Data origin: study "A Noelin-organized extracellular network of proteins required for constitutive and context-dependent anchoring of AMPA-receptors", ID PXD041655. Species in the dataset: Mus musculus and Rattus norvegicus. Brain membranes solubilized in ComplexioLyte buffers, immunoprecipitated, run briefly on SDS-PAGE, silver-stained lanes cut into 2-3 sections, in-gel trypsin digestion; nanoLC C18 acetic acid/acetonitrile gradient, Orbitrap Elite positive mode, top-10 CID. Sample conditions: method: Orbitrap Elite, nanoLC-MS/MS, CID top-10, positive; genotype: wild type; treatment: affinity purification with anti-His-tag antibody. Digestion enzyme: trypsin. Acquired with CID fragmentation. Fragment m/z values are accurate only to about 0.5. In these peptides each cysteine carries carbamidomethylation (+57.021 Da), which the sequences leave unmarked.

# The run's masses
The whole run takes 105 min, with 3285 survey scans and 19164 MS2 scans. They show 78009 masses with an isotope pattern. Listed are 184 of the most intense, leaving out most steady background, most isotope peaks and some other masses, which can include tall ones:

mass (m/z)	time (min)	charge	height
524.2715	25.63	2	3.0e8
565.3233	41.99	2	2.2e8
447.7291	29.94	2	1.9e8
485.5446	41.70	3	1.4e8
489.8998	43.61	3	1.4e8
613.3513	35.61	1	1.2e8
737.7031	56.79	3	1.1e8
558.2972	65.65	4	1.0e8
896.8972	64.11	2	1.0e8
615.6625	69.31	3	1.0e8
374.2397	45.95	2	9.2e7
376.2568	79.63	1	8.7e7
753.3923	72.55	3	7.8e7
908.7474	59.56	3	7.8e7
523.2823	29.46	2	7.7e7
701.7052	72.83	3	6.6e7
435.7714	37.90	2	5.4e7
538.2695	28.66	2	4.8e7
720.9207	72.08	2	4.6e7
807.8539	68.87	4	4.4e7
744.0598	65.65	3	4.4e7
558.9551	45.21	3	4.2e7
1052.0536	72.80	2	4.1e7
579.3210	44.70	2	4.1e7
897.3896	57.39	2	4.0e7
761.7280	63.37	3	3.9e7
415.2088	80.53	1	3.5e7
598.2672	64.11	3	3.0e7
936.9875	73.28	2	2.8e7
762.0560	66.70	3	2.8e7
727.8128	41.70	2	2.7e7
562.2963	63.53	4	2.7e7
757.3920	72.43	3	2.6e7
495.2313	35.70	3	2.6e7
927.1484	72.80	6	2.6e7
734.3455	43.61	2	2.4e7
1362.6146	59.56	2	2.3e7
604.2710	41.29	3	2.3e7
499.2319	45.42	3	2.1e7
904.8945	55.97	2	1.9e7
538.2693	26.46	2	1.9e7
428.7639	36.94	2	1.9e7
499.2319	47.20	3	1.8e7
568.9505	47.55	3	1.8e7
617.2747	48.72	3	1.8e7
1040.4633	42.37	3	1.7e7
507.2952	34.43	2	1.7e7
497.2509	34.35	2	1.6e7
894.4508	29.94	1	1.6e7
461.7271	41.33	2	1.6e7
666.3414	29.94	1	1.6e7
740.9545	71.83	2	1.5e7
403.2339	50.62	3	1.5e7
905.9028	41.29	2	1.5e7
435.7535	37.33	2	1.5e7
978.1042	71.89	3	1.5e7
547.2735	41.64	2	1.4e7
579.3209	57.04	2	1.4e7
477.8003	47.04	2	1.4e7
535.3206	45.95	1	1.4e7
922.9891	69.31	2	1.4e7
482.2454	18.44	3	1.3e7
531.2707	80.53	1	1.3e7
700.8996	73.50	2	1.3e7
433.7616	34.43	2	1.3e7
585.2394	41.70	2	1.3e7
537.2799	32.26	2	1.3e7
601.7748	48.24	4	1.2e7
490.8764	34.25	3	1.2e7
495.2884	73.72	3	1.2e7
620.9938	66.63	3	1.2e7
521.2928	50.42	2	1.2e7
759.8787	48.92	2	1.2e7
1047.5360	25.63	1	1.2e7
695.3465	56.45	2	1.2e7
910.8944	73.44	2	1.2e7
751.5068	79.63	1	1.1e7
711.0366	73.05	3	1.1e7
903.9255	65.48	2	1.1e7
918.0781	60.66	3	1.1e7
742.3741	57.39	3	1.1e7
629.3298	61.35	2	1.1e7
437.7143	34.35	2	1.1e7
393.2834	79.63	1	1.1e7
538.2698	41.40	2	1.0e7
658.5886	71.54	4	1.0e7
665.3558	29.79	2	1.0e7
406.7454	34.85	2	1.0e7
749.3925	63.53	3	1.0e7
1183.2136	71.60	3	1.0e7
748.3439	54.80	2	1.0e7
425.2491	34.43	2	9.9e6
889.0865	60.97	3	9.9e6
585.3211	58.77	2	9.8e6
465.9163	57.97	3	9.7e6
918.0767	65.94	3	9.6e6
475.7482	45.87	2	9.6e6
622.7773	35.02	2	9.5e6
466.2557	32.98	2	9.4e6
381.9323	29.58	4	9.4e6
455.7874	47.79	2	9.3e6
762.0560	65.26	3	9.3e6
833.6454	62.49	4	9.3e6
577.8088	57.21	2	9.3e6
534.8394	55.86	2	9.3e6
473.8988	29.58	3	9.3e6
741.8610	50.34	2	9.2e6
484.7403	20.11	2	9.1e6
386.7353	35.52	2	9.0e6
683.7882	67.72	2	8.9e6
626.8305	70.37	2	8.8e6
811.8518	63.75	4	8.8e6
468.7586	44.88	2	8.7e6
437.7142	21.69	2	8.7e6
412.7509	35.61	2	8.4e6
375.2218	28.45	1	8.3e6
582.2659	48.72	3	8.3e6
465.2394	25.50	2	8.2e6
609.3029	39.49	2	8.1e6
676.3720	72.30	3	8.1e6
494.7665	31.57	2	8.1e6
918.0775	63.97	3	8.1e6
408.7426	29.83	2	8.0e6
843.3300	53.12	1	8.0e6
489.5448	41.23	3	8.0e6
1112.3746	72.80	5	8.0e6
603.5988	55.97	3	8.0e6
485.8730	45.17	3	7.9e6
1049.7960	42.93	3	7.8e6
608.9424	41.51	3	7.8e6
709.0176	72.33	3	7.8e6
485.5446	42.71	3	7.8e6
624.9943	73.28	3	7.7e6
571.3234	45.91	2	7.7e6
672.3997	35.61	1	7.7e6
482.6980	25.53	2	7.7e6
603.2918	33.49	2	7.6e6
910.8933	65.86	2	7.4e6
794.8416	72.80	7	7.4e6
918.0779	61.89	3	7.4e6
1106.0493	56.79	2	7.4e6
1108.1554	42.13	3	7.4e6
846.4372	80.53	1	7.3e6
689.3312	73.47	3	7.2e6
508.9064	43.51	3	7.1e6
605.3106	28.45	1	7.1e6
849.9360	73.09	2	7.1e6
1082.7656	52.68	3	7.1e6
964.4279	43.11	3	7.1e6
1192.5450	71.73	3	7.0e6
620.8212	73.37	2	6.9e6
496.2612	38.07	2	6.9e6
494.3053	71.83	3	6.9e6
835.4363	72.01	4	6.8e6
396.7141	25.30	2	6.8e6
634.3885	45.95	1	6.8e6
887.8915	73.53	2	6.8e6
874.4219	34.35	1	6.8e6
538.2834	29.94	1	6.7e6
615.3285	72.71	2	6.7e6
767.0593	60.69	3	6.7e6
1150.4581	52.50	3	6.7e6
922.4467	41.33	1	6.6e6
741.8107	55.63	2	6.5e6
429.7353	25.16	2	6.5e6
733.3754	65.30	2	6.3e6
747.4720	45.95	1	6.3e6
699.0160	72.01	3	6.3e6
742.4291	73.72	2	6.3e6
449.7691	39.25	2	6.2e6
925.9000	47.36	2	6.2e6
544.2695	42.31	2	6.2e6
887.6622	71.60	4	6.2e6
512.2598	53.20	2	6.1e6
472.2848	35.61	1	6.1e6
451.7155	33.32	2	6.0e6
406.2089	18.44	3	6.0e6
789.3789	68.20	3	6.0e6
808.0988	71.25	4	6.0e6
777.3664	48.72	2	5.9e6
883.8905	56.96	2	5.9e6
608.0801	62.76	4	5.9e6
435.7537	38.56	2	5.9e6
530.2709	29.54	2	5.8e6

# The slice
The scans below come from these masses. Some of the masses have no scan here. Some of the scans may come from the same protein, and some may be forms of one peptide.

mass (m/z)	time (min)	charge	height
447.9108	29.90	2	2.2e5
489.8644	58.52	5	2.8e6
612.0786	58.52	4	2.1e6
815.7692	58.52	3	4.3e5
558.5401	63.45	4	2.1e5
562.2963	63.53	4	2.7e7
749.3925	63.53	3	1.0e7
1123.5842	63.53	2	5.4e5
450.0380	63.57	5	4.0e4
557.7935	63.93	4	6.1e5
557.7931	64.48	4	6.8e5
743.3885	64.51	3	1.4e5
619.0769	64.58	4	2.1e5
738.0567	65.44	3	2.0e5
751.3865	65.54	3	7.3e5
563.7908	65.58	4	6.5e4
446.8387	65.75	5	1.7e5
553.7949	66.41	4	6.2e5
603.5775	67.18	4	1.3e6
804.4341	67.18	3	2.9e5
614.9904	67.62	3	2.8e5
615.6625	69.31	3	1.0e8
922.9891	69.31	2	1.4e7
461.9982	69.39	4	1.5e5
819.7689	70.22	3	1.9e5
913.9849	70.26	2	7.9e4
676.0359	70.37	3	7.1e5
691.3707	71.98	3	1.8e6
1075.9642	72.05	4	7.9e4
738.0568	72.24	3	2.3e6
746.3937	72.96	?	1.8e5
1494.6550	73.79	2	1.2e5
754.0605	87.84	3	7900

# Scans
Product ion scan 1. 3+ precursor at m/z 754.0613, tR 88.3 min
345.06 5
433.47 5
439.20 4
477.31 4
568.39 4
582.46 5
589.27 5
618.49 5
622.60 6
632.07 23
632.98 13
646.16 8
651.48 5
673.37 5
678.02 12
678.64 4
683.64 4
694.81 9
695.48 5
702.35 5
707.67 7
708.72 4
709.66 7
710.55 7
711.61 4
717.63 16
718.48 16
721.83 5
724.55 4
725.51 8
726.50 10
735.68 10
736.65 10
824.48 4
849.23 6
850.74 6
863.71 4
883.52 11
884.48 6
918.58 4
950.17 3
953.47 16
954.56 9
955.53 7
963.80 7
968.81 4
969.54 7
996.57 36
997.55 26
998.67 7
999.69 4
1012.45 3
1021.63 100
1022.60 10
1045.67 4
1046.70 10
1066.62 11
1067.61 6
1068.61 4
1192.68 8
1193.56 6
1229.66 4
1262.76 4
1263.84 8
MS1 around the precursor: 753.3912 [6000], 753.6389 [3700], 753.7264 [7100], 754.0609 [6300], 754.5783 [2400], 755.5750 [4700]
Interpreted peaks:
- y11²⁺, 632.07
- y6, 695.48
- y7, 824.48
- y8, 953.47
- y8 isotope, 954.56
- b17²⁺, 1021.63
- y9, 1066.62
- y9 isotope, 1067.61
- y11, 1262.76
Assignment: M(+15.99)DE(+14.02)LRPLIPVLEEYKADAK
Estimated probability: 20%
Alternative assignments: M(+15.99)DELR(+14.02)PLIPVLEEYKADAK (confidence 15%); M(+15.99)D(+14.02)ELRPLIPVLEEYKADAK (confidence 5%)
The site of the modification is ambiguous.
Source protein: Noelin (Olfm1, O88998), if the peptide is right

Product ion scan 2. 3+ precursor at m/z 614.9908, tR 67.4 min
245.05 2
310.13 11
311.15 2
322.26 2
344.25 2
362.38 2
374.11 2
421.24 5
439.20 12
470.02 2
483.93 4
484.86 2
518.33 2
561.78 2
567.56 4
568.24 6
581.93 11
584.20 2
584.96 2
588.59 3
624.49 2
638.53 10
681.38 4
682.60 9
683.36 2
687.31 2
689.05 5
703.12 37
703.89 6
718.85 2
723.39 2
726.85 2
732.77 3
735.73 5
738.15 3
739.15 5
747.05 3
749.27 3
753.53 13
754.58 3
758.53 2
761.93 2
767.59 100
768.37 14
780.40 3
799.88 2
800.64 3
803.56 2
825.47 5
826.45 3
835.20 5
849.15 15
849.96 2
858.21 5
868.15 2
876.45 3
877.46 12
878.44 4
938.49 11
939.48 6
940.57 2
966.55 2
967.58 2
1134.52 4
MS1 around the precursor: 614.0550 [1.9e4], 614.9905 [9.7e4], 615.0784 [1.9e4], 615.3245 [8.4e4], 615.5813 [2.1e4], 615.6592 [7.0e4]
Interpreted peaks:
- b2, 245.05
- y2, 310.13
- b5²⁺, 322.26
- b3, 374.11
- y3-H2O, 421.24
- y3, 439.20
- b8²⁺, 483.93
- y4, 568.24
- b10²⁺, 581.93
- b11²⁺, 638.53
- y5, 681.38
- b12²⁺, 703.12
- b13²⁺, 767.59
- y6, 780.40
- y13²⁺, 799.88
- b14²⁺, 849.15
- y7, 877.46
- y7 isotope, 878.44
- a8, 938.49
- b8, 966.55
Assignment: M(+15.99)D(-18.01)ELRPLIPVLEEYK
Estimated probability: 85%
Source protein: Noelin (Olfm1, O88998)

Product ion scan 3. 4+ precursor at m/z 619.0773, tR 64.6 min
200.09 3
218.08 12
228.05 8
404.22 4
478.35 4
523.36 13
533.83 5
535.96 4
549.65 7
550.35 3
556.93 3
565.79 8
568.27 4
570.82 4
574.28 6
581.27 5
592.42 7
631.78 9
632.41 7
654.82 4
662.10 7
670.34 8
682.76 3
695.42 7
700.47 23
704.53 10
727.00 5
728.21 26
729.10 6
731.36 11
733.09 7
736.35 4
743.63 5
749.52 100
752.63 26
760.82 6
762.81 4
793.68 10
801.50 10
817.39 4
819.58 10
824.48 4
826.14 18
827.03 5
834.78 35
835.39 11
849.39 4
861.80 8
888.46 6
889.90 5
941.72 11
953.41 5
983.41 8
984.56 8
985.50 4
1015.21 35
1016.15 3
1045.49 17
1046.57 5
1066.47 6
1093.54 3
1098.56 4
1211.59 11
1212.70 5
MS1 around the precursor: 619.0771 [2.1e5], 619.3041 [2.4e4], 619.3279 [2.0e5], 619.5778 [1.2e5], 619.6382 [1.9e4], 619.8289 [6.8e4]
Interpreted peaks:
- y2, 218.08
- b2, 228.05
- y4, 404.22
- y14-H2O³⁺, 523.36
- y11²⁺, 631.78
- b11²⁺, 654.82
- y18³⁺, 700.47
- b12²⁺, 704.53
- y19³⁺, 749.52
- b13²⁺, 760.82
- y14²⁺, 793.68
- y7, 824.48
- b7, 888.46
- b15²⁺, 889.90
- y8, 953.41
- y9, 1066.47
- b9, 1098.56
- b10, 1211.59
- b10 isotope, 1212.70
Assignment: (+27.99)-AKM(+15.99)DELRPLIPVLEEYKADAK
Estimated probability: 55%
Alternative assignments: AK(+27.99)M(+15.99)DELRPLIPVLEEYKADAK (confidence 25%)
The site of the modification is ambiguous.
Source protein: Noelin (Olfm1, O88998), if the peptide is right

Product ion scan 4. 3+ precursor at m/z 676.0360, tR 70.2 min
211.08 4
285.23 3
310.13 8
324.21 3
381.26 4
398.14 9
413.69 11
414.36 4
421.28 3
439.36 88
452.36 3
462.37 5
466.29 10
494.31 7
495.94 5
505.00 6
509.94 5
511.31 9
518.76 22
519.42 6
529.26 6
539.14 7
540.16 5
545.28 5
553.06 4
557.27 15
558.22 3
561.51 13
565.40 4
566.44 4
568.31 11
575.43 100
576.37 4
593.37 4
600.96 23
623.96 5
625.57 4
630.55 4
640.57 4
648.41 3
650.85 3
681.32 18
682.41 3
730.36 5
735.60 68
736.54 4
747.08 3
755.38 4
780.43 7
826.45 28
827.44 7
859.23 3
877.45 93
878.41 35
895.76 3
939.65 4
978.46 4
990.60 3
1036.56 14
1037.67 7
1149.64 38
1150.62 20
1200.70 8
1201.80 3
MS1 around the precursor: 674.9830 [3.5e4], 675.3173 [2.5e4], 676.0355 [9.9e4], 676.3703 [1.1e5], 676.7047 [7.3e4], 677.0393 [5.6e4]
Relative to scan 2, the neutral mass is about 183.14 Da heavier. The peaks in common include that scan's y2, y4, y5, y6 and y7. Moved by the same mass, divided by the ion's charge: that scan's b3 to 557.27 (b5 here), b5²⁺ to 413.69 (b7²⁺ here), b8 to 1149.64 (b10 here), b8²⁺ to 575.43 (b10²⁺ here).
Interpreted peaks:
- y2, 310.13
- b7²⁺, 413.69
- y3-H2O, 421.28
- y3 or y7²⁺, 439.36
- b8²⁺, 462.37
- y8²⁺, 495.94
- b9²⁺, 518.76
- a5, 529.26
- b5, 557.27
- b5 isotope, 558.22
- y4, 568.31
- b10²⁺, 575.43
- y10²⁺, 600.96
- b11²⁺, 623.96
- y5, 681.32
- y5 isotope, 682.41
- y12²⁺, 735.60
- y6, 780.43
- b7, 826.45
- b7 isotope, 827.44
- y7, 877.45
- y7 isotope, 878.41
- y8, 990.60
- b9, 1036.56
- b9 isotope, 1037.67
- b10, 1149.64
- b10 isotope, 1150.62
- y10, 1200.70
- y10 isotope, 1201.80
Assignment: AKMD(-18.01)ELRPLIPVLEEYK
Estimated probability: 60%
Alternative assignments: AKMDE(-18.01)LRPLIPVLEEYK (confidence 20%)
The site of the modification is ambiguous.
Source protein: Noelin (Olfm1, O88998)

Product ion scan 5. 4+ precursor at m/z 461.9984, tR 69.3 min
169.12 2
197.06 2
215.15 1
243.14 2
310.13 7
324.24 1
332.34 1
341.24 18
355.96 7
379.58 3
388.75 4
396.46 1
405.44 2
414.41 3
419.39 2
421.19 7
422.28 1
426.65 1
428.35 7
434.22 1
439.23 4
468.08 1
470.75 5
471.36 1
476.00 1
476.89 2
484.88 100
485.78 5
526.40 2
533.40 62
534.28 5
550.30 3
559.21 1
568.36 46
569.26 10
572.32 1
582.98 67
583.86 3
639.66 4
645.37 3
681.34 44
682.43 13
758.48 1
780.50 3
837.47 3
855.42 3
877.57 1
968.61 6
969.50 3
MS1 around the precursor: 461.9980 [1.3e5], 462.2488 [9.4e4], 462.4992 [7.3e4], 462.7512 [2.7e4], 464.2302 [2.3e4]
Relative to scan 2, the neutral mass is about 2.01 Da heavier. The peaks in common include that scan's y2, y3, y4, y5, y6 and y7.
Interpreted peaks:
- y2, 310.13
- y5²⁺, 341.24
- y3-H2O, 421.19
- y3-H2O isotope, 422.28
- b7²⁺, 428.35
- y3, 439.23
- b8²⁺, 484.88
- b9²⁺, 533.40
- y4-H2O, 550.30
- y4, 568.36
- y4 isotope, 569.26
- b10²⁺, 582.98
- b11²⁺, 639.66
- b5, 645.37
- y5, 681.34
- y5 isotope, 682.43
- y6, 780.50
- b7-H2O, 837.47
- b7, 855.42
- y7, 877.57
- b8, 968.61
- b8 isotope, 969.50
Assignment: MDELRPLIPVLEEYK
Estimated probability: 99%
Source protein: Noelin (Olfm1, O88998)

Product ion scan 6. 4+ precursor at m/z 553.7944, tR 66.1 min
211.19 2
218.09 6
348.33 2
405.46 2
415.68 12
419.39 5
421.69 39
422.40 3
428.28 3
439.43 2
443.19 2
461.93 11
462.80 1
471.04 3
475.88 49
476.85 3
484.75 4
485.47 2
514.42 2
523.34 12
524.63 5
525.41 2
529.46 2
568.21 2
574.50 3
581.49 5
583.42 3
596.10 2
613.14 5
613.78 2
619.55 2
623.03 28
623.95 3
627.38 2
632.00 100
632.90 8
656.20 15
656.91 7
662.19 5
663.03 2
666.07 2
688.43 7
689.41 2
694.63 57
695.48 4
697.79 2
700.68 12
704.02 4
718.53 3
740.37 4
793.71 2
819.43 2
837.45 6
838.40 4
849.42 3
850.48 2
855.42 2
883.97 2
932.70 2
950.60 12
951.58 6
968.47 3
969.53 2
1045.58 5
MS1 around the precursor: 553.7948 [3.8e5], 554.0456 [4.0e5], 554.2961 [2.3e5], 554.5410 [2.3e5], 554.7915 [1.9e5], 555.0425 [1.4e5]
Interpreted peaks:
- y2, 218.09
- y11-H2O³⁺, 415.68
- y11³⁺, 421.69
- b8²⁺, 475.88
- y14-H2O³⁺, 523.34
- y10²⁺, 583.42
- y11-H2O²⁺, 623.03
- b5, 627.38
- y11²⁺, 632.00
- y17-H2O³⁺, 656.20
- y18³⁺ or b12²⁺, 694.63
- b7-H2O, 819.43
- b7, 837.45
- b7 isotope, 838.40
- b8, 950.60
- b8 isotope, 951.58
Assignment: MD(-18.01)ELRPLIPVLEEYKADAK
Estimated probability: 70%
Alternative assignments: MDE(-18.01)LRPLIPVLEEYKADAK (confidence 20%)
The site of the modification is ambiguous.
Source protein: Noelin (Olfm1, O88998)

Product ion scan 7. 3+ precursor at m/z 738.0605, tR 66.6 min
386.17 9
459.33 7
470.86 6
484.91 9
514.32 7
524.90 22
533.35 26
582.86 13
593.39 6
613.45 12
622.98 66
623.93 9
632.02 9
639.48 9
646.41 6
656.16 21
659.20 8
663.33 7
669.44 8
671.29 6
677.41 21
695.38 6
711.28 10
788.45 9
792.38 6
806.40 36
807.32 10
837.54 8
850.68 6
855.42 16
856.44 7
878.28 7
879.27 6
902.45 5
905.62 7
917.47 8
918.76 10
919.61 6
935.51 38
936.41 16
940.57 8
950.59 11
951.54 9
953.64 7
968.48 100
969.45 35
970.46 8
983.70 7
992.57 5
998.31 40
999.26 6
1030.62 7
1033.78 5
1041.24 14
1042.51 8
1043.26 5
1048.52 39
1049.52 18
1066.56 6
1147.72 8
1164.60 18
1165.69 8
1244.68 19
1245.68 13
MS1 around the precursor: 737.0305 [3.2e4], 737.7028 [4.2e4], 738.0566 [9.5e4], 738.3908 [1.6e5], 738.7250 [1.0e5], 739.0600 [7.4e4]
Against scan 5, the neutral mass is about 367.20 Da heavier. Shared peaks include scan 5's b7, b8, b8²⁺, b9²⁺, b10²⁺ and b11²⁺. Moved by the same mass, divided by the ion's charge: scan 5's y2 to 677.41 (y6 here), y3 to 806.40 (y7 here), y4 to 935.51 (y8 here), y5 to 1048.52 (y9 here), y5²⁺ to 524.90 (y9²⁺ here).
Interpreted peaks:
- y4, 386.17
- b8²⁺, 484.91
- y5, 514.32
- y9²⁺, 524.90
- b9²⁺, 533.35
- b10²⁺, 582.86
- y11²⁺, 622.98
- b11²⁺, 639.48
- y17³⁺, 656.16
- y6, 677.41
- y7-H2O, 788.45
- y7, 806.40
- y7 isotope, 807.32
- b7, 855.42
- b7 isotope, 856.44
- y8-H2O, 917.47
- y8, 935.51
- y8 isotope, 936.41
- a8 or b16-H2O²⁺, 940.57
- b8-H2O, 950.59
- b8, 968.48
- b8 isotope, 969.45
- y17²⁺, 983.70
- b17²⁺, 998.31
- y18²⁺, 1041.24
- y9, 1048.52
- y9 isotope, 1049.52
- b10, 1164.60
- b10 isotope, 1165.69
- y11, 1244.68
- y11 isotope, 1245.68
Assignment: MDELRPLIPVLEEYKAD(-18.01)AK
Estimated probability: 70%
Alternative assignments: MDELRPLIPVLEE(-18.01)YKADAK (confidence 10%)
The site of the modification is ambiguous.
Source protein: Noelin (Olfm1, O88998), if the peptide is right

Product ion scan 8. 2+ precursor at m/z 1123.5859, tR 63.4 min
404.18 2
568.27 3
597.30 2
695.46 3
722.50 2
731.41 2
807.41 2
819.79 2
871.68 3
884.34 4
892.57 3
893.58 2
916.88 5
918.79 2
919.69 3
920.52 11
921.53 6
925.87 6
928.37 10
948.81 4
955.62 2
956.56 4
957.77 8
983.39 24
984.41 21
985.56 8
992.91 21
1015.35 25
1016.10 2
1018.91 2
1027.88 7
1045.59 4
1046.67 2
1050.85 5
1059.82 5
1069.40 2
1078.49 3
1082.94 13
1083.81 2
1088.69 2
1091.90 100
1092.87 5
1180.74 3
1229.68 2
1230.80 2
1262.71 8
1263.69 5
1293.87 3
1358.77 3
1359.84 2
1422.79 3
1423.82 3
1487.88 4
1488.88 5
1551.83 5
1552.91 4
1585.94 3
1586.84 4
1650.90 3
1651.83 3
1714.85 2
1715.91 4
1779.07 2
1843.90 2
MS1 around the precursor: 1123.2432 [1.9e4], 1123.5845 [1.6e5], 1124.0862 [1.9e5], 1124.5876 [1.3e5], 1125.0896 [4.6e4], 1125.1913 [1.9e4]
Interpreted peaks:
- y4, 404.18
- y6, 695.46
- y7-NH3, 807.41
- y16²⁺, 928.37
- a8, 956.56
- y17-H2O²⁺, 983.39
- y17²⁺, 992.91
- b17²⁺, 1015.35
- b10, 1180.74
- y11, 1262.71
- y11 isotope, 1263.69
- b11, 1293.87
- y12-NH3, 1358.77
- y12-NH3 isotope, 1359.84
- b12, 1422.79
- b12 isotope, 1423.82
- y13, 1488.88
- b13, 1551.83
- b13 isotope, 1552.91
- y14, 1585.94
- y14 isotope, 1586.84
- b14, 1714.85
Assignment: M(+15.99)DELRPLIPVLEEYKADAK
Estimated probability: 99%
Source protein: Noelin (Olfm1, O88998)

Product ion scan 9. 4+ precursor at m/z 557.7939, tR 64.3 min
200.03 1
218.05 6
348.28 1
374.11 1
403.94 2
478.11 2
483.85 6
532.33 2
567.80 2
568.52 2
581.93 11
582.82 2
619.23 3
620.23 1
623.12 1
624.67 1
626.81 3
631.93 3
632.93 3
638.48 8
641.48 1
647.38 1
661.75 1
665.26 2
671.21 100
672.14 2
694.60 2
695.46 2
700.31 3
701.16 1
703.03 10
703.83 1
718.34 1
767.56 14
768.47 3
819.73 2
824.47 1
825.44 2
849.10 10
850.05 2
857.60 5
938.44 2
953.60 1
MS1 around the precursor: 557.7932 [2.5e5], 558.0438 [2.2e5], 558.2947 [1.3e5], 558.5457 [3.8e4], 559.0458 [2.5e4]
Compared with scan 2, the neutral mass is about 385.20 Da heavier. Shared peaks include that scan's b8²⁺, b10²⁺, b11²⁺, b12²⁺, b13²⁺ and b14²⁺. Moved by the same mass: scan 2's y2 to 695.46 (y6 here).
Interpreted peaks:
- y2, 218.05
- b8²⁺, 483.85
- b10²⁺, 581.93
- y16³⁺, 619.23
- y11²⁺, 631.93
- b11²⁺, 638.48
- b17³⁺, 671.21
- y6, 695.46
- b12²⁺, 703.03
- b13²⁺, 767.56
- b14²⁺, 849.10
Assignment: M(+15.99)D(-18.01)ELRPLIPVLEEYKADAK
Estimated probability: 65%
Alternative assignments: M(+15.99)DE(-18.01)LRPLIPVLEEYKADAK (confidence 20%)
The site of the modification is ambiguous.
Source protein: Noelin (Olfm1, O88998)

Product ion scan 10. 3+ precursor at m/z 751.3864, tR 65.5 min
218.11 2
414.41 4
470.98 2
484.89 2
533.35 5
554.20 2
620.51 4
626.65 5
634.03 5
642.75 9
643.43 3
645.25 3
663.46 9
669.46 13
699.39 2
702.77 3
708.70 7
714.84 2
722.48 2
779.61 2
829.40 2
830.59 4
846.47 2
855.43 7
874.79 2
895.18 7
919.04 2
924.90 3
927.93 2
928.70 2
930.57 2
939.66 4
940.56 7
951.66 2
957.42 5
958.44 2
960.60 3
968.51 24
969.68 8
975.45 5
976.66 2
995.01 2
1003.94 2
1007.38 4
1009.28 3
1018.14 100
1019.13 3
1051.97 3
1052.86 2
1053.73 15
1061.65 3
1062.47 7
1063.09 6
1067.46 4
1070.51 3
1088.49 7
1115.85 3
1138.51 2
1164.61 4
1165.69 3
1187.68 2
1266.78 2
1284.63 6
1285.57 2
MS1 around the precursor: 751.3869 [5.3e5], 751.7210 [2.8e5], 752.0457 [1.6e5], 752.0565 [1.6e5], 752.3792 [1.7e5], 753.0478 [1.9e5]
Against scan 5, this peptide measures about 407.17 Da heavier. The peaks in common include that scan's b5, b7, b8, b8²⁺ and b9²⁺. Shifted by that mass: scan 5's y3 to 846.47 (y7 here), y4 to 975.45 (y8 here), y5 to 1088.49 (y9 here), y6 to 1187.68 (y10 here), y7 to 1284.63 (y11 here).
Interpreted peaks:
- y2, 218.11
- b8²⁺, 484.89
- b9²⁺, 533.35
- y11²⁺, 642.75
- b5, 645.25
- y17-H2O³⁺, 663.46
- y17³⁺, 669.46
- b13²⁺, 779.61
- y7, 846.47
- b7, 855.43
- b15²⁺, 924.90
- a8, 940.56
- y8-H2O, 957.42
- b16²⁺, 960.60
- b8, 968.51
- b8 isotope, 969.68
- y8, 975.45
- b17²⁺, 1018.14
- b18²⁺, 1053.73
- y9-H2O, 1070.51
- y9, 1088.49
- b10, 1164.61
- b10 isotope, 1165.69
- y10, 1187.68
- y11, 1284.63
- y11 isotope, 1285.57
Assignment: MDELRPLIPVLEEYKADAK with a sodium ion in place of a proton (+21.982 Da); the site is not settled
Estimated probability: 90%
Source protein: Noelin (Olfm1, O88998)

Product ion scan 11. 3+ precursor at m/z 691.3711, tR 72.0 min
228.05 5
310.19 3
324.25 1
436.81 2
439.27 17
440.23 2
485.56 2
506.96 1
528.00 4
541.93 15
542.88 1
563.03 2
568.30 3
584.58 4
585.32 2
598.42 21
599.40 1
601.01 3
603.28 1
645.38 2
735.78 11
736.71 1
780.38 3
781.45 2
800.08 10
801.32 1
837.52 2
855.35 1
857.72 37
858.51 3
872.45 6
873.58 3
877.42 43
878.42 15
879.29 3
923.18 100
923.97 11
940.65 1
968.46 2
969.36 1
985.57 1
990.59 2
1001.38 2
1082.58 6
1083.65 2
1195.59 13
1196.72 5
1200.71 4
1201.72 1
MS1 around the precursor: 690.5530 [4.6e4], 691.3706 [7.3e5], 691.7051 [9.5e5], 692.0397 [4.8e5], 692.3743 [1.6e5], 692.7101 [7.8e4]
Compared with scan 5, this peptide measures about 227.13 Da heavier. Shared peaks include scan 5's y2, y3, y4, y6 and y7. Moved by the same mass, divided by the ion's charge: scan 5's b5 to 872.45 (b7 here), b7 to 1082.58 (b9 here), b7²⁺ to 541.93 (b9²⁺ here), b8 to 1195.59 (b10 here), b8²⁺ to 598.42 (b10²⁺ here).
Interpreted peaks:
- b2, 228.05
- y2, 310.19
- y3, 439.27
- y3 isotope, 440.23
- b9²⁺, 541.93
- y4, 568.30
- b10²⁺, 598.42
- y10²⁺, 601.01
- b5, 603.28
- y12²⁺, 735.78
- y6, 780.38
- y6 isotope, 781.45
- y13²⁺, 800.08
- y14²⁺, 857.72
- b7, 872.45
- b7 isotope, 873.58
- y7, 877.42
- y7 isotope, 878.42
- y15²⁺, 923.18
- y8, 990.59
- y16²⁺, 1001.38
- b9, 1082.58
- b9 isotope, 1083.65
- b10, 1195.59
- b10 isotope, 1196.72
- y10, 1200.71
- y10 isotope, 1201.72
Assignment: AK(+27.99)MDELRPLIPVLEEYK
Estimated probability: 60%
Alternative assignments: (+27.99)-AKMDELRPLIPVLEEYK (confidence 30%)
The site of the modification is ambiguous.
Source protein: Noelin (Olfm1, O88998)

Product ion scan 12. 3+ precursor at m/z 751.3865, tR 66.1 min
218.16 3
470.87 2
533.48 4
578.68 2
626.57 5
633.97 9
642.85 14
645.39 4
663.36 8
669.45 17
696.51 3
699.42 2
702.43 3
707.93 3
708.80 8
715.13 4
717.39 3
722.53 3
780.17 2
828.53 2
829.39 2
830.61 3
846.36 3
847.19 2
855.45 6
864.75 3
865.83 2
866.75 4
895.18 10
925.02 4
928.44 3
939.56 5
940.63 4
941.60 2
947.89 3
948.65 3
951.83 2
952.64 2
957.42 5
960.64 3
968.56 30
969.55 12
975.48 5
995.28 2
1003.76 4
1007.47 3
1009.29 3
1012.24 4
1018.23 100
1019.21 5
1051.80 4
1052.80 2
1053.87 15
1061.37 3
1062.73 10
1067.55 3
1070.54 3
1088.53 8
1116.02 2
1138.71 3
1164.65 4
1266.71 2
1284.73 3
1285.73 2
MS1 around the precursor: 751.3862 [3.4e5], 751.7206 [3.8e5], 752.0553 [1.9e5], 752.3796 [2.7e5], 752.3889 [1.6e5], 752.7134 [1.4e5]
Interpreted peaks: no ion series assigned
Assignment: none found

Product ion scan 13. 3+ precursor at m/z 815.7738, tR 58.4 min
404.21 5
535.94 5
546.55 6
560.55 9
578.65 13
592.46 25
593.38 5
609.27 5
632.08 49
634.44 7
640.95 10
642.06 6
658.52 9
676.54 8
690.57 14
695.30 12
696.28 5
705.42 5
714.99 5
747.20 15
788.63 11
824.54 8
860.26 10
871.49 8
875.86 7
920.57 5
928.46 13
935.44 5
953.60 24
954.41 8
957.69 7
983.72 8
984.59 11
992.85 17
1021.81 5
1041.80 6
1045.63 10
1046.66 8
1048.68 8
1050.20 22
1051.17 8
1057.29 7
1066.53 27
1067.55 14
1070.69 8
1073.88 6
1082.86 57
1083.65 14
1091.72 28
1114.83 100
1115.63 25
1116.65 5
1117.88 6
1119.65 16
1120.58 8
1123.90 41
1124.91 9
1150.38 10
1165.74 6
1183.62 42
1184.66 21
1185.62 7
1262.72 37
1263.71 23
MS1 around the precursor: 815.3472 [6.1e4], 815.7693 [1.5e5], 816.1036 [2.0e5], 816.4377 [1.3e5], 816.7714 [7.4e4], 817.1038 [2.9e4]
Relative to scan 8, this peptide measures about 199.14 Da heavier. Shared peaks include scan 8's y4, y6, y11, y16²⁺ and y17²⁺. Shifted by that mass, divided by the ion's charge: that scan's b17²⁺ to 1114.83 (b19²⁺ here).
Interpreted peaks:
- y4, 404.21
- b10²⁺, 592.46
- y11²⁺, 632.08
- b11²⁺, 640.95
- b12²⁺, 690.57
- y6, 695.30
- y6 isotope, 696.28
- b13²⁺, 747.20
- y7, 824.54
- b7, 860.26
- y15²⁺, 871.49
- y16²⁺, 928.46
- y8-H2O, 935.44
- y8, 953.60
- y8 isotope, 954.41
- y17-H2O²⁺, 983.72
- y17²⁺, 992.85
- b17²⁺, 1021.81
- y18²⁺, 1050.20
- b18²⁺, 1057.29
- y9, 1066.53
- y9 isotope, 1067.55
- b9, 1070.69
- b19²⁺, 1114.83
- y19²⁺, 1123.90
- b20²⁺, 1150.38
- b10, 1183.62
- b10 isotope, 1184.66
- y11, 1262.72
- y11 isotope, 1263.71
Assignment: AKM(+15.99)DELRPLIPVLEEYKADAK
Estimated probability: 90%
Source protein: Noelin (Olfm1, O88998)

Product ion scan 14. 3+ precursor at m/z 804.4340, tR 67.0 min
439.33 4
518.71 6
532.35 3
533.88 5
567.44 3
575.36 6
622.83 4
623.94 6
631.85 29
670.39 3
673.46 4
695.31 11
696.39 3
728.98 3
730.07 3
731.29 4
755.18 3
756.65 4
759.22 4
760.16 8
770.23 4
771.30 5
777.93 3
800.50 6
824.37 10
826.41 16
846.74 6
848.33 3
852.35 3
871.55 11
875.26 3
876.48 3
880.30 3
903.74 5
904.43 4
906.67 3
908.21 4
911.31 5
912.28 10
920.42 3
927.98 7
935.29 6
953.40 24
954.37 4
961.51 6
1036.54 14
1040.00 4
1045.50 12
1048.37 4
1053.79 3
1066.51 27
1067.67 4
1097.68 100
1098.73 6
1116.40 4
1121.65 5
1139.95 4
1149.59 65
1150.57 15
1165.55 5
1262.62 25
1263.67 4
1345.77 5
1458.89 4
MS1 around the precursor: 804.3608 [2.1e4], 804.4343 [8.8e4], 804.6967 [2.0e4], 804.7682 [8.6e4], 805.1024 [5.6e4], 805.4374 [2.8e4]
Relative to scan 13, this peptide measures about 34.02 Da lighter. The peaks in common include that scan's y6, y7, y8, y9, y11, y11²⁺, y15²⁺ and y16²⁺. Shifted by that mass, divided by the ion's charge: scan 13's b7 to 826.41, b9 to 1036.54, b10 to 1149.59, b11²⁺ to 623.94, b12²⁺ to 673.46.
Interpreted peaks:
- b9²⁺, 518.71
- y5, 532.35
- b11²⁺, 623.94
- y11²⁺, 631.85
- b12²⁺, 673.46
- y6, 695.31
- y6 isotope, 696.39
- b13²⁺, 730.07
- y7, 824.37
- b7, 826.41
- y15²⁺, 871.55
- y16²⁺, 927.98
- y8, 953.40
- y8 isotope, 954.37
- b9, 1036.54
- b18²⁺, 1040.00
- y9, 1066.51
- y9 isotope, 1067.67
- b19²⁺, 1097.68
- b10, 1149.59
- b10 isotope, 1150.57
- y10, 1165.55
- y11, 1262.62
- y11 isotope, 1263.67
- b12, 1345.77
- b13, 1458.89
Assignment: AKMD(-18.01)ELRPLIPVLEEYKADAK
Estimated probability: 65%
Alternative assignments: AKMDE(-18.01)LRPLIPVLEEYKADAK (confidence 20%)
The site of the modification is ambiguous.
Source protein: Noelin (Olfm1, O88998)

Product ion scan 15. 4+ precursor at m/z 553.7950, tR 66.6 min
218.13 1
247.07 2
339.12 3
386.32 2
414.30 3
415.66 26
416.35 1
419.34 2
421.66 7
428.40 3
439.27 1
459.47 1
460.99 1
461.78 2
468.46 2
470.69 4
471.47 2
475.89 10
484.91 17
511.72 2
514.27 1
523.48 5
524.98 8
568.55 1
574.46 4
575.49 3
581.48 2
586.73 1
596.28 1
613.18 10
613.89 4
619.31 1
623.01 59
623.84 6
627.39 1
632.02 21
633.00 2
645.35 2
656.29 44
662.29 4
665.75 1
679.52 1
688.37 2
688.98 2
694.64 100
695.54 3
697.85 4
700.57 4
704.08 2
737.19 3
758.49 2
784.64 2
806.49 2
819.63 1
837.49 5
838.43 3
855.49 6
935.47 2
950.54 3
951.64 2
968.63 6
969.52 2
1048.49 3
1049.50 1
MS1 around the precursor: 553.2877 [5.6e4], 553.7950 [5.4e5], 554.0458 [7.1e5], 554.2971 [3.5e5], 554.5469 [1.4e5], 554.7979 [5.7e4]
Compared with scan 10, the neutral mass is about 39.99 Da lighter. The peaks in common include scan 10's b7, b8 and b8²⁺. Shifted by that mass, divided by the ion's charge: that scan's y8 to 935.47, y9 to 1048.49, y11²⁺ to 623.01, y17³⁺ to 656.29.
Interpreted peaks:
- y11³⁺, 415.66
- b7²⁺, 428.40
- y8²⁺, 468.46
- b8-H2O²⁺, 475.89
- b8²⁺, 484.91
- y9²⁺, 524.98
- y16³⁺, 613.18
- y11²⁺, 623.01
- y17³⁺, 656.29
- y18³⁺, 694.64
- y14²⁺, 784.64
- b7-H2O, 837.49
- b7, 855.49
- y8, 935.47
- b8-H2O, 950.54
- b8-H2O isotope, 951.64
- b8, 968.63
- b8 isotope, 969.52
- y9, 1048.49
- y9 isotope, 1049.50
Assignment: MDELRPLIPVLEEYKAD(-18.01)AK
Estimated probability: 80%
Source protein: Noelin (Olfm1, O88998), if the peptide is right

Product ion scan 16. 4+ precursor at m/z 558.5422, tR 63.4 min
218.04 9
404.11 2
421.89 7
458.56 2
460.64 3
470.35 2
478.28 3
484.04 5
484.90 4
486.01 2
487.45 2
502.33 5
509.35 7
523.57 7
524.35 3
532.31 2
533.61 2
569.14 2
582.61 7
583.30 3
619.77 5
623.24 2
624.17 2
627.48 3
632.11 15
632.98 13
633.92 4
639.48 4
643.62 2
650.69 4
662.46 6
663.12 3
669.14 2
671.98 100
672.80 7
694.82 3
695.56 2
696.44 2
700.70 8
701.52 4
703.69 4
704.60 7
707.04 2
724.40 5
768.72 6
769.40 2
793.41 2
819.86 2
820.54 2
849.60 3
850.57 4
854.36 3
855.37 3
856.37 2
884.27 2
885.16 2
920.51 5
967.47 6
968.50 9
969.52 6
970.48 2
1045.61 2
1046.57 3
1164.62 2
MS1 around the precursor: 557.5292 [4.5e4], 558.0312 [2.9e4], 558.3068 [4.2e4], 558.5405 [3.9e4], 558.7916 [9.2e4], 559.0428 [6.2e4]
Interpreted peaks:
- y2, 218.04
- y5, 532.31
- y11²⁺, 632.11
- b11²⁺, 639.48
- b17³⁺, 671.98
- y18³⁺, 700.70
- b6-H2O, 724.40
- y14²⁺, 793.41
- b7, 855.37
- b7 isotope, 856.37
- b8, 968.50
- b8 isotope, 969.52
- b10, 1164.62
Assignment: MDELRPLIPVLEEYKADAK via the M+1 peak
Estimated probability: 70%
Source protein: Noelin (Olfm1, O88998), if the peptide is right

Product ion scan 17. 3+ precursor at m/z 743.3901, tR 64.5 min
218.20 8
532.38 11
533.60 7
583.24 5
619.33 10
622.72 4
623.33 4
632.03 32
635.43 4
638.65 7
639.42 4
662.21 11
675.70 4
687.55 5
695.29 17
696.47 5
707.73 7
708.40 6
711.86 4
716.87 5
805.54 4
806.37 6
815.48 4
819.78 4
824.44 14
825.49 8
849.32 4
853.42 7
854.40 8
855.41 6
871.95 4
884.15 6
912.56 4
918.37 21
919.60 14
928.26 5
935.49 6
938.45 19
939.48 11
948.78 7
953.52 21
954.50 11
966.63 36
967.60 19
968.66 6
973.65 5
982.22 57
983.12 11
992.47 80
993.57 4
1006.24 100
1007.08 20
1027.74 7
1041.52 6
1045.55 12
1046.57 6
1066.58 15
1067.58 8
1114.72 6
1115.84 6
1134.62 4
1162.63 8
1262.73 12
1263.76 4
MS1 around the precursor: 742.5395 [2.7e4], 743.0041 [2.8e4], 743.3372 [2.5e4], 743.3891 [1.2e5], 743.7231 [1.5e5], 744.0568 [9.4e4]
Against scan 8, the neutral mass is about 18.01 Da lighter. Shared peaks include that scan's y6, y11, y16²⁺ and y17²⁺. Moved by the same mass, divided by the ion's charge: that scan's b10 to 1162.63, b17²⁺ to 1006.24.
Interpreted peaks:
- y2, 218.20
- y5, 532.38
- y16³⁺, 619.33
- y11²⁺, 632.03
- b11²⁺, 638.65
- y17³⁺, 662.21
- y6, 695.29
- y6 isotope, 696.47
- y7-H2O, 806.37
- y7, 824.44
- b7, 853.42
- y16²⁺, 928.26
- y8-H2O, 935.49
- b16²⁺, 948.78
- y8, 953.52
- y8 isotope, 954.50
- b8, 966.63
- b8 isotope, 967.60
- y17²⁺, 992.47
- b17²⁺, 1006.24
- b9-H2O, 1045.55
- y9, 1066.58
- y9 isotope, 1067.58
- b10, 1162.63
- y11, 1262.73
- y11 isotope, 1263.76
Assignment: M(+15.99)D(-18.01)ELRPLIPVLEEYKADAK
Estimated probability: 85%
Source protein: Noelin (Olfm1, O88998)

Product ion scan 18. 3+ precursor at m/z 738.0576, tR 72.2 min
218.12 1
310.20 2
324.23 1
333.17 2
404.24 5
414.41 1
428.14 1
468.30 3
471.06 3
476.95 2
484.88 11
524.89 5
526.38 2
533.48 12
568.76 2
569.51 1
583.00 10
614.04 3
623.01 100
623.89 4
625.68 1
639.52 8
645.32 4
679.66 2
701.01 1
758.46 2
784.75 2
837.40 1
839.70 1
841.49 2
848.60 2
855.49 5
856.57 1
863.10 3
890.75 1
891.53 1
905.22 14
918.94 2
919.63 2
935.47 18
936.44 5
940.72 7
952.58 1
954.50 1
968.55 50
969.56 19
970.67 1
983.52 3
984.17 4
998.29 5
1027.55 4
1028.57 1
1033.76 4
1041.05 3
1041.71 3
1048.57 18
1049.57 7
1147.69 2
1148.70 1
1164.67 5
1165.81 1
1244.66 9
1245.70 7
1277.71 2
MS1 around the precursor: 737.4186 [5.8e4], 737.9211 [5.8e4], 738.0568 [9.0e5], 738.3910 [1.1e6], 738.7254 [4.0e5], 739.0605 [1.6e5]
Interpreted peaks:
- y4, 404.24
- y8²⁺, 468.30
- b8²⁺, 484.88
- b9²⁺, 533.48
- b10²⁺, 583.00
- y11-H2O²⁺, 614.04
- y11²⁺, 623.01
- b11²⁺, 639.52
- b5, 645.32
- b7, 855.49
- b7 isotope, 856.57
- b15²⁺, 905.22
- y8, 935.47
- y8 isotope, 936.44
- b16²⁺, 940.72
- b8, 968.55
- b8 isotope, 969.56
- y17²⁺, 983.52
- b17²⁺, 998.29
- b18²⁺, 1033.76
- y18²⁺, 1041.05
- y9, 1048.57
- y9 isotope, 1049.57
- b10, 1164.67
- b10 isotope, 1165.81
- y11, 1244.66
- y11 isotope, 1245.70
- b11, 1277.71
Assignment: MDELRPLIPVLE(-18.01)EYKADAK
Estimated probability: 40%
Alternative assignments: MDELRPLIPVLEE(-18.01)YKADAK (confidence 40%)
The site of the modification is ambiguous.
Source protein: Noelin (Olfm1, O88998)

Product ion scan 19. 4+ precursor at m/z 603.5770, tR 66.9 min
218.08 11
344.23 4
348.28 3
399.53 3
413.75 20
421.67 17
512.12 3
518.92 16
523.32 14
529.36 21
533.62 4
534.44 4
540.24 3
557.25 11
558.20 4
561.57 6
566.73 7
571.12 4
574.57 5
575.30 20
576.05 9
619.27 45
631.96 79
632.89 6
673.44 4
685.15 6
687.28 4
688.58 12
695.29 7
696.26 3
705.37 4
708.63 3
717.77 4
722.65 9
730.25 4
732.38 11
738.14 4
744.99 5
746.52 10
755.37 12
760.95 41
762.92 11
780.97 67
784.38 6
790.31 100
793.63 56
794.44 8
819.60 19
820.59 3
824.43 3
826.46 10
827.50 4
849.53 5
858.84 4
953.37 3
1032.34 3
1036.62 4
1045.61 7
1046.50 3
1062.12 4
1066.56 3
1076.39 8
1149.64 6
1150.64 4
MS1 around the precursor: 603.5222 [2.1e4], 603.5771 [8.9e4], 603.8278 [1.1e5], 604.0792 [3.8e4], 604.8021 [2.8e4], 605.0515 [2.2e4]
Relative to scan 13, the neutral mass is about 34.02 Da lighter. The peaks in common include that scan's y6, y7, y8, y9 and y11²⁺. Moved by the same mass, divided by the ion's charge: scan 13's b7 to 826.46, b9 to 1036.62, b10 to 1149.64, b10²⁺ to 575.30, b12²⁺ to 673.44.
Interpreted peaks:
- y2, 218.08
- b7²⁺, 413.75
- y11³⁺, 421.67
- b9²⁺, 518.92
- y14³⁺ or a5, 529.36
- b5-NH3, 540.24
- b5, 557.25
- b5 isotope, 558.20
- b10²⁺, 575.30
- y16³⁺, 619.27
- y11²⁺, 631.96
- b12²⁺, 673.44
- y12²⁺, 688.58
- y6, 695.29
- y6 isotope, 696.26
- b19³⁺ or y19-H2O³⁺, 732.38
- y13²⁺, 744.99
- y20³⁺, 780.97
- y14²⁺, 793.63
- y7, 824.43
- b7, 826.46
- b7 isotope, 827.50
- y8, 953.37
- b9, 1036.62
- y9, 1066.56
- b10, 1149.64
- b10 isotope, 1150.64
Assignment: AKMD(-18.01)ELRPLIPVLEEYKADAK
Estimated probability: 65%
Alternative assignments: AKMDE(-18.01)LRPLIPVLEEYKADAK (confidence 20%)
The site of the modification is ambiguous.
Source protein: Noelin (Olfm1, O88998)

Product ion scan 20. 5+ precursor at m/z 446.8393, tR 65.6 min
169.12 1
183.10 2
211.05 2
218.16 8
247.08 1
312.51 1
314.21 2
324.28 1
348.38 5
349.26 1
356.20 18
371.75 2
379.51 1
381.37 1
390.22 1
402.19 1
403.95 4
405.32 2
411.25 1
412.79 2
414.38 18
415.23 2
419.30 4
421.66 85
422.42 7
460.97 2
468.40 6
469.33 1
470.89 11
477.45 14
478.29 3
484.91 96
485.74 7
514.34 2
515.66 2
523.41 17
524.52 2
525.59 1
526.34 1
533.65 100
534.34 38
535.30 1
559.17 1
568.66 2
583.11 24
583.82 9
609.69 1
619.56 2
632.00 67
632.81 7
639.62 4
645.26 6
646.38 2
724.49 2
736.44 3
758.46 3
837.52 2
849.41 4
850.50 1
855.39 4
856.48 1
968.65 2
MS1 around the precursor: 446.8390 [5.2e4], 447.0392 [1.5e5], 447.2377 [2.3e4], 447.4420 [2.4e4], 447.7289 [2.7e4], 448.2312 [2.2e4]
Relative to scan 10, the neutral mass is about 21.98 Da lighter. The peaks in common include that scan's b5, b7, b8²⁺ and y2. Shifted by that mass, divided by the ion's charge: that scan's y11²⁺ to 632.00.
Interpreted peaks:
- y2, 218.16
- y9³⁺, 356.20
- b6²⁺, 371.75
- y11³⁺, 421.66
- y8²⁺, 477.45
- b8²⁺, 484.91
- y14-H2O³⁺, 523.41
- y9²⁺ or b9²⁺, 533.65
- b10²⁺ or y10²⁺, 583.11
- y11²⁺, 632.00
- b11²⁺, 639.62
- b5, 645.26
- b5 isotope, 646.38
- b7, 855.39
- b7 isotope, 856.48
Assignment: MDELRPLIPVLEEYKADAK
Estimated probability: 99%
Source protein: Noelin (Olfm1, O88998)

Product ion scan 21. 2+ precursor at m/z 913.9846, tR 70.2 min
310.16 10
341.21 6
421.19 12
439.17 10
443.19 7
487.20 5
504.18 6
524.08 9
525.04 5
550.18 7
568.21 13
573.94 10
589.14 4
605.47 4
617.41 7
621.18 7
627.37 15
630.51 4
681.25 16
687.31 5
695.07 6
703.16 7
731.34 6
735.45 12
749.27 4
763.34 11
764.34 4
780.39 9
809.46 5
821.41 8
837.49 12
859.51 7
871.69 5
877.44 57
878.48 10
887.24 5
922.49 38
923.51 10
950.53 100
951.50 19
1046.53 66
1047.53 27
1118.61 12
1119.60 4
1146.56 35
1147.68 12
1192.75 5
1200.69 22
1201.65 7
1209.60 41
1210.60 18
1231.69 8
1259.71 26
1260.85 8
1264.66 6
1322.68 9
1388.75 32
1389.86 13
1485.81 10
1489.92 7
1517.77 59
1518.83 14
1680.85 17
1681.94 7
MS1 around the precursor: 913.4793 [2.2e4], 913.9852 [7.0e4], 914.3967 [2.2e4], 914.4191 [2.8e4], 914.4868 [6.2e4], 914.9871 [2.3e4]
Compared with scan 2, the neutral mass is about 16.00 Da lighter. Recurring here: that scan's y2, y3, y4, y5, y6 and y7. Moved by the same mass, divided by the ion's charge: scan 2's b8 to 950.53, b10²⁺ to 573.94, b11²⁺ to 630.51.
Interpreted peaks:
- y2, 310.16
- y3-H2O, 421.19
- y3, 439.17
- a4, 443.19
- y4-H2O, 550.18
- y4, 568.21
- b10²⁺, 573.94
- b5, 627.37
- b11²⁺, 630.51
- y5, 681.25
- y12²⁺, 735.45
- y6-NH3, 763.34
- y6-NH3 isotope, 764.34
- y6, 780.39
- a7, 809.46
- b7, 837.49
- y7-H2O, 859.51
- y7, 877.44
- y7 isotope, 878.48
- a8, 922.49
- b8, 950.53
- b8 isotope, 951.50
- a10, 1118.61
- b10, 1146.56
- b10 isotope, 1147.68
- y10, 1200.69
- y10 isotope, 1201.65
- a11, 1231.69
- b11, 1259.71
- b11 isotope, 1260.85
- b12, 1388.75
- b12 isotope, 1389.86
- b13, 1517.77
- b13 isotope, 1518.83
- b14, 1680.85
- b14 isotope, 1681.94
Assignment: MD(-18.01)ELRPLIPVLEEYK
Estimated probability: 65%
Alternative assignments: MDE(-18.01)LRPLIPVLEEYK (confidence 25%)
The site of the modification is ambiguous.
Source protein: Noelin (Olfm1, O88998)

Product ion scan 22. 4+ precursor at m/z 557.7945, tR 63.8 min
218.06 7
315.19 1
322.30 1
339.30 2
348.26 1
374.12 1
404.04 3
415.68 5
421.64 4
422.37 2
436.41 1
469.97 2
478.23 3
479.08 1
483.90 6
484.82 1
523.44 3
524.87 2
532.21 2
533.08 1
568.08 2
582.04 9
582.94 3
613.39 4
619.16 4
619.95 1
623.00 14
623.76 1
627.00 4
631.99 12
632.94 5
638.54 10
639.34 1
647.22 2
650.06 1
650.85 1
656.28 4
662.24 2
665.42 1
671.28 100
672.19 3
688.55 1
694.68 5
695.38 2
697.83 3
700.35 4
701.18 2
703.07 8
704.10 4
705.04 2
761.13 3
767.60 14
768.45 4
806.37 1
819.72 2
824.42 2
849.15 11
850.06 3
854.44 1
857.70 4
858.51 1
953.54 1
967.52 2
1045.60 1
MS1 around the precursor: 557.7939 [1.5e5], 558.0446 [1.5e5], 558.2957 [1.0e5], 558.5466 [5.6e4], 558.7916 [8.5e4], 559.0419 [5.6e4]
Same neutral mass as scan 17, at another charge. Shared peaks include scan 17's b11²⁺, y2, y6, y7 and y11²⁺.
Interpreted peaks:
- y2, 218.06
- b8²⁺, 483.90
- b10²⁺, 582.04
- y11-H2O²⁺, 623.00
- y11²⁺, 631.99
- b11²⁺, 638.54
- b17³⁺, 671.28
- y6, 695.38
- b12²⁺, 703.07
- b13²⁺, 767.60
- y7, 824.42
- b14²⁺, 849.15
Assignment: M(+15.99)D(-18.01)ELRPLIPVLEEYKADAK
Estimated probability: 65%
Alternative assignments: M(+15.99)DE(-18.01)LRPLIPVLEEYKADAK (confidence 20%)
The site of the modification is ambiguous.
Source protein: Noelin (Olfm1, O88998)

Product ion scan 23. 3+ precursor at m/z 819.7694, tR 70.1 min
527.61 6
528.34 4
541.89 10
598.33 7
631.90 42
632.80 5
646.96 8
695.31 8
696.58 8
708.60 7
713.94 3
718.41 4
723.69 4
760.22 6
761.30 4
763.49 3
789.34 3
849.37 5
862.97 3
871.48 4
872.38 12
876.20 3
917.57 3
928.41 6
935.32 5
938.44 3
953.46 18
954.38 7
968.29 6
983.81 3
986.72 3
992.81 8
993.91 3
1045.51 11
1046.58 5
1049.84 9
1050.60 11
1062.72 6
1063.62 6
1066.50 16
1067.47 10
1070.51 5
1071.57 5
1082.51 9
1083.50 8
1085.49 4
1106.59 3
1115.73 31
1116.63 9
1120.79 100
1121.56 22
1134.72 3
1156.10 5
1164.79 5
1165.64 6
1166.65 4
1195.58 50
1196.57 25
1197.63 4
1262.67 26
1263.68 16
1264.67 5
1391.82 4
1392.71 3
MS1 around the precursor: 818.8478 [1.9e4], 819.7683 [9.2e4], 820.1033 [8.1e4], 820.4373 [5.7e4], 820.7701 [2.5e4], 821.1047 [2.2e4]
Relative to scan 13, this peptide measures about 11.99 Da heavier. Shared peaks include that scan's y6, y8, y9, y11, y11²⁺, y15²⁺, y17²⁺ and y18²⁺. Shifted by that mass, divided by the ion's charge: that scan's b7 to 872.38, b9 to 1082.51, b10 to 1195.58, b10²⁺ to 598.33, b11²⁺ to 646.96.
Interpreted peaks:
- b9²⁺, 541.89
- b10²⁺, 598.33
- y11²⁺, 631.90
- b11²⁺, 646.96
- y6, 695.31
- b12²⁺, 696.58
- y15²⁺, 871.48
- b7, 872.38
- y8, 953.46
- y8 isotope, 954.38
- y17²⁺, 992.81
- y18²⁺, 1049.84
- y9, 1066.50
- y9 isotope, 1067.47
- b9, 1082.51
- y19²⁺, 1115.73
- b19²⁺, 1120.79
- b20²⁺, 1156.10
- y10, 1165.64
- y10 isotope, 1166.65
- b10, 1195.58
- b10 isotope, 1196.57
- y11, 1262.67
- y11 isotope, 1263.68
- b12, 1391.82
- b12 isotope, 1392.71
Assignment: (+27.99)-AKMDELRPLIPVLEEYKADAK
Estimated probability: 60%
Alternative assignments: AK(+27.99)MDELRPLIPVLEEYKADAK (confidence 30%)
The site of the modification is ambiguous.
Source protein: Noelin (Olfm1, O88998)

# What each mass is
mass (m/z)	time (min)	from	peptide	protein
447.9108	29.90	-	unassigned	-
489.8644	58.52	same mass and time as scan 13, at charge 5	AKM(+15.99)DELRPLIPVLEEYKADAK	Olfm1
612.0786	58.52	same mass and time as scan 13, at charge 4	AKM(+15.99)DELRPLIPVLEEYKADAK	Olfm1
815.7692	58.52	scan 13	AKM(+15.99)DELRPLIPVLEEYKADAK	Olfm1
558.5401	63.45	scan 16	MDELRPLIPVLEEYKADAK via the M+1 peak (uncertain)	Olfm1, if the peptide is right
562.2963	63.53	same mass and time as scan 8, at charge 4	M(+15.99)DELRPLIPVLEEYKADAK	Olfm1
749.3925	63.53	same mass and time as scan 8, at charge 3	M(+15.99)DELRPLIPVLEEYKADAK	Olfm1
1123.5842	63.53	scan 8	M(+15.99)DELRPLIPVLEEYKADAK	Olfm1
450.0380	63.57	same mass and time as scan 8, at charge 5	M(+15.99)DELRPLIPVLEEYKADAK	Olfm1
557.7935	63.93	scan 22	M(+15.99)D(-18.01)ELRPLIPVLEEYKADAK (site uncertain)	Olfm1
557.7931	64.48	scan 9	M(+15.99)D(-18.01)ELRPLIPVLEEYKADAK (site uncertain)	Olfm1
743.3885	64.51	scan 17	M(+15.99)D(-18.01)ELRPLIPVLEEYKADAK	Olfm1
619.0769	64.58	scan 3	(+27.99)-AKM(+15.99)DELRPLIPVLEEYKADAK (uncertain)	Olfm1, if the peptide is right
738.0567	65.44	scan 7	MDELRPLIPVLEEYKAD(-18.01)AK (uncertain)	Olfm1, if the peptide is right
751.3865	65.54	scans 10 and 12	MDELRPLIPVLEEYKADAK with a sodium ion in place of a proton (+21.982 Da) (unlocalised)	Olfm1
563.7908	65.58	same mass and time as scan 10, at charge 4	MDELRPLIPVLEEYKADAK and a sodium ion in place of a proton (+21.982 Da), position not fixed by the fragments	Olfm1
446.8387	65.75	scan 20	MDELRPLIPVLEEYKADAK	Olfm1
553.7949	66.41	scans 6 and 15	MDELRPLIPVLEEYKAD(-18.01)AK (uncertain)	Olfm1, if the peptide is right
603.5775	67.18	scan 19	AKMD(-18.01)ELRPLIPVLEEYKADAK (site uncertain)	Olfm1
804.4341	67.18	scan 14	AKMD(-18.01)ELRPLIPVLEEYKADAK (site uncertain)	Olfm1
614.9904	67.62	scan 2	M(+15.99)D(-18.01)ELRPLIPVLEEYK	Olfm1
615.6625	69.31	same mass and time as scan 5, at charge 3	MDELRPLIPVLEEYK	Olfm1
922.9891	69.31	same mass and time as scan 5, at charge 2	MDELRPLIPVLEEYK	Olfm1
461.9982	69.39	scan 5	MDELRPLIPVLEEYK	Olfm1
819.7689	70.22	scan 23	(+27.99)-AKMDELRPLIPVLEEYKADAK (site uncertain)	Olfm1
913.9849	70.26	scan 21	MD(-18.01)ELRPLIPVLEEYK (site uncertain)	Olfm1
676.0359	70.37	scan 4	AKMD(-18.01)ELRPLIPVLEEYK (site uncertain)	Olfm1
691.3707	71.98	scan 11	AK(+27.99)MDELRPLIPVLEEYK (site uncertain)	Olfm1
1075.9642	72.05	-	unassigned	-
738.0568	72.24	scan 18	MDELRPLIPVLE(-18.01)EYKADAK (site uncertain)	Olfm1
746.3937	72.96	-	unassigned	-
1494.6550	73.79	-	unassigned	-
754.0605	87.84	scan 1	M(+15.99)DE(+14.02)LRPLIPVLEEYKADAK (only a guess)	Olfm1, if the peptide is right

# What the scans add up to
- Scans 2, 4, 5, 6, 8, 9, 10, 11, 13, 14, 17, 18, 19, 20, 21, 22 and 23: 4 peptides of Noelin (Olfm1, O88998). These scans cover residues 156-176 of its 485 residues. Scans 1, 3, 7, 15 and 16 may belong here too.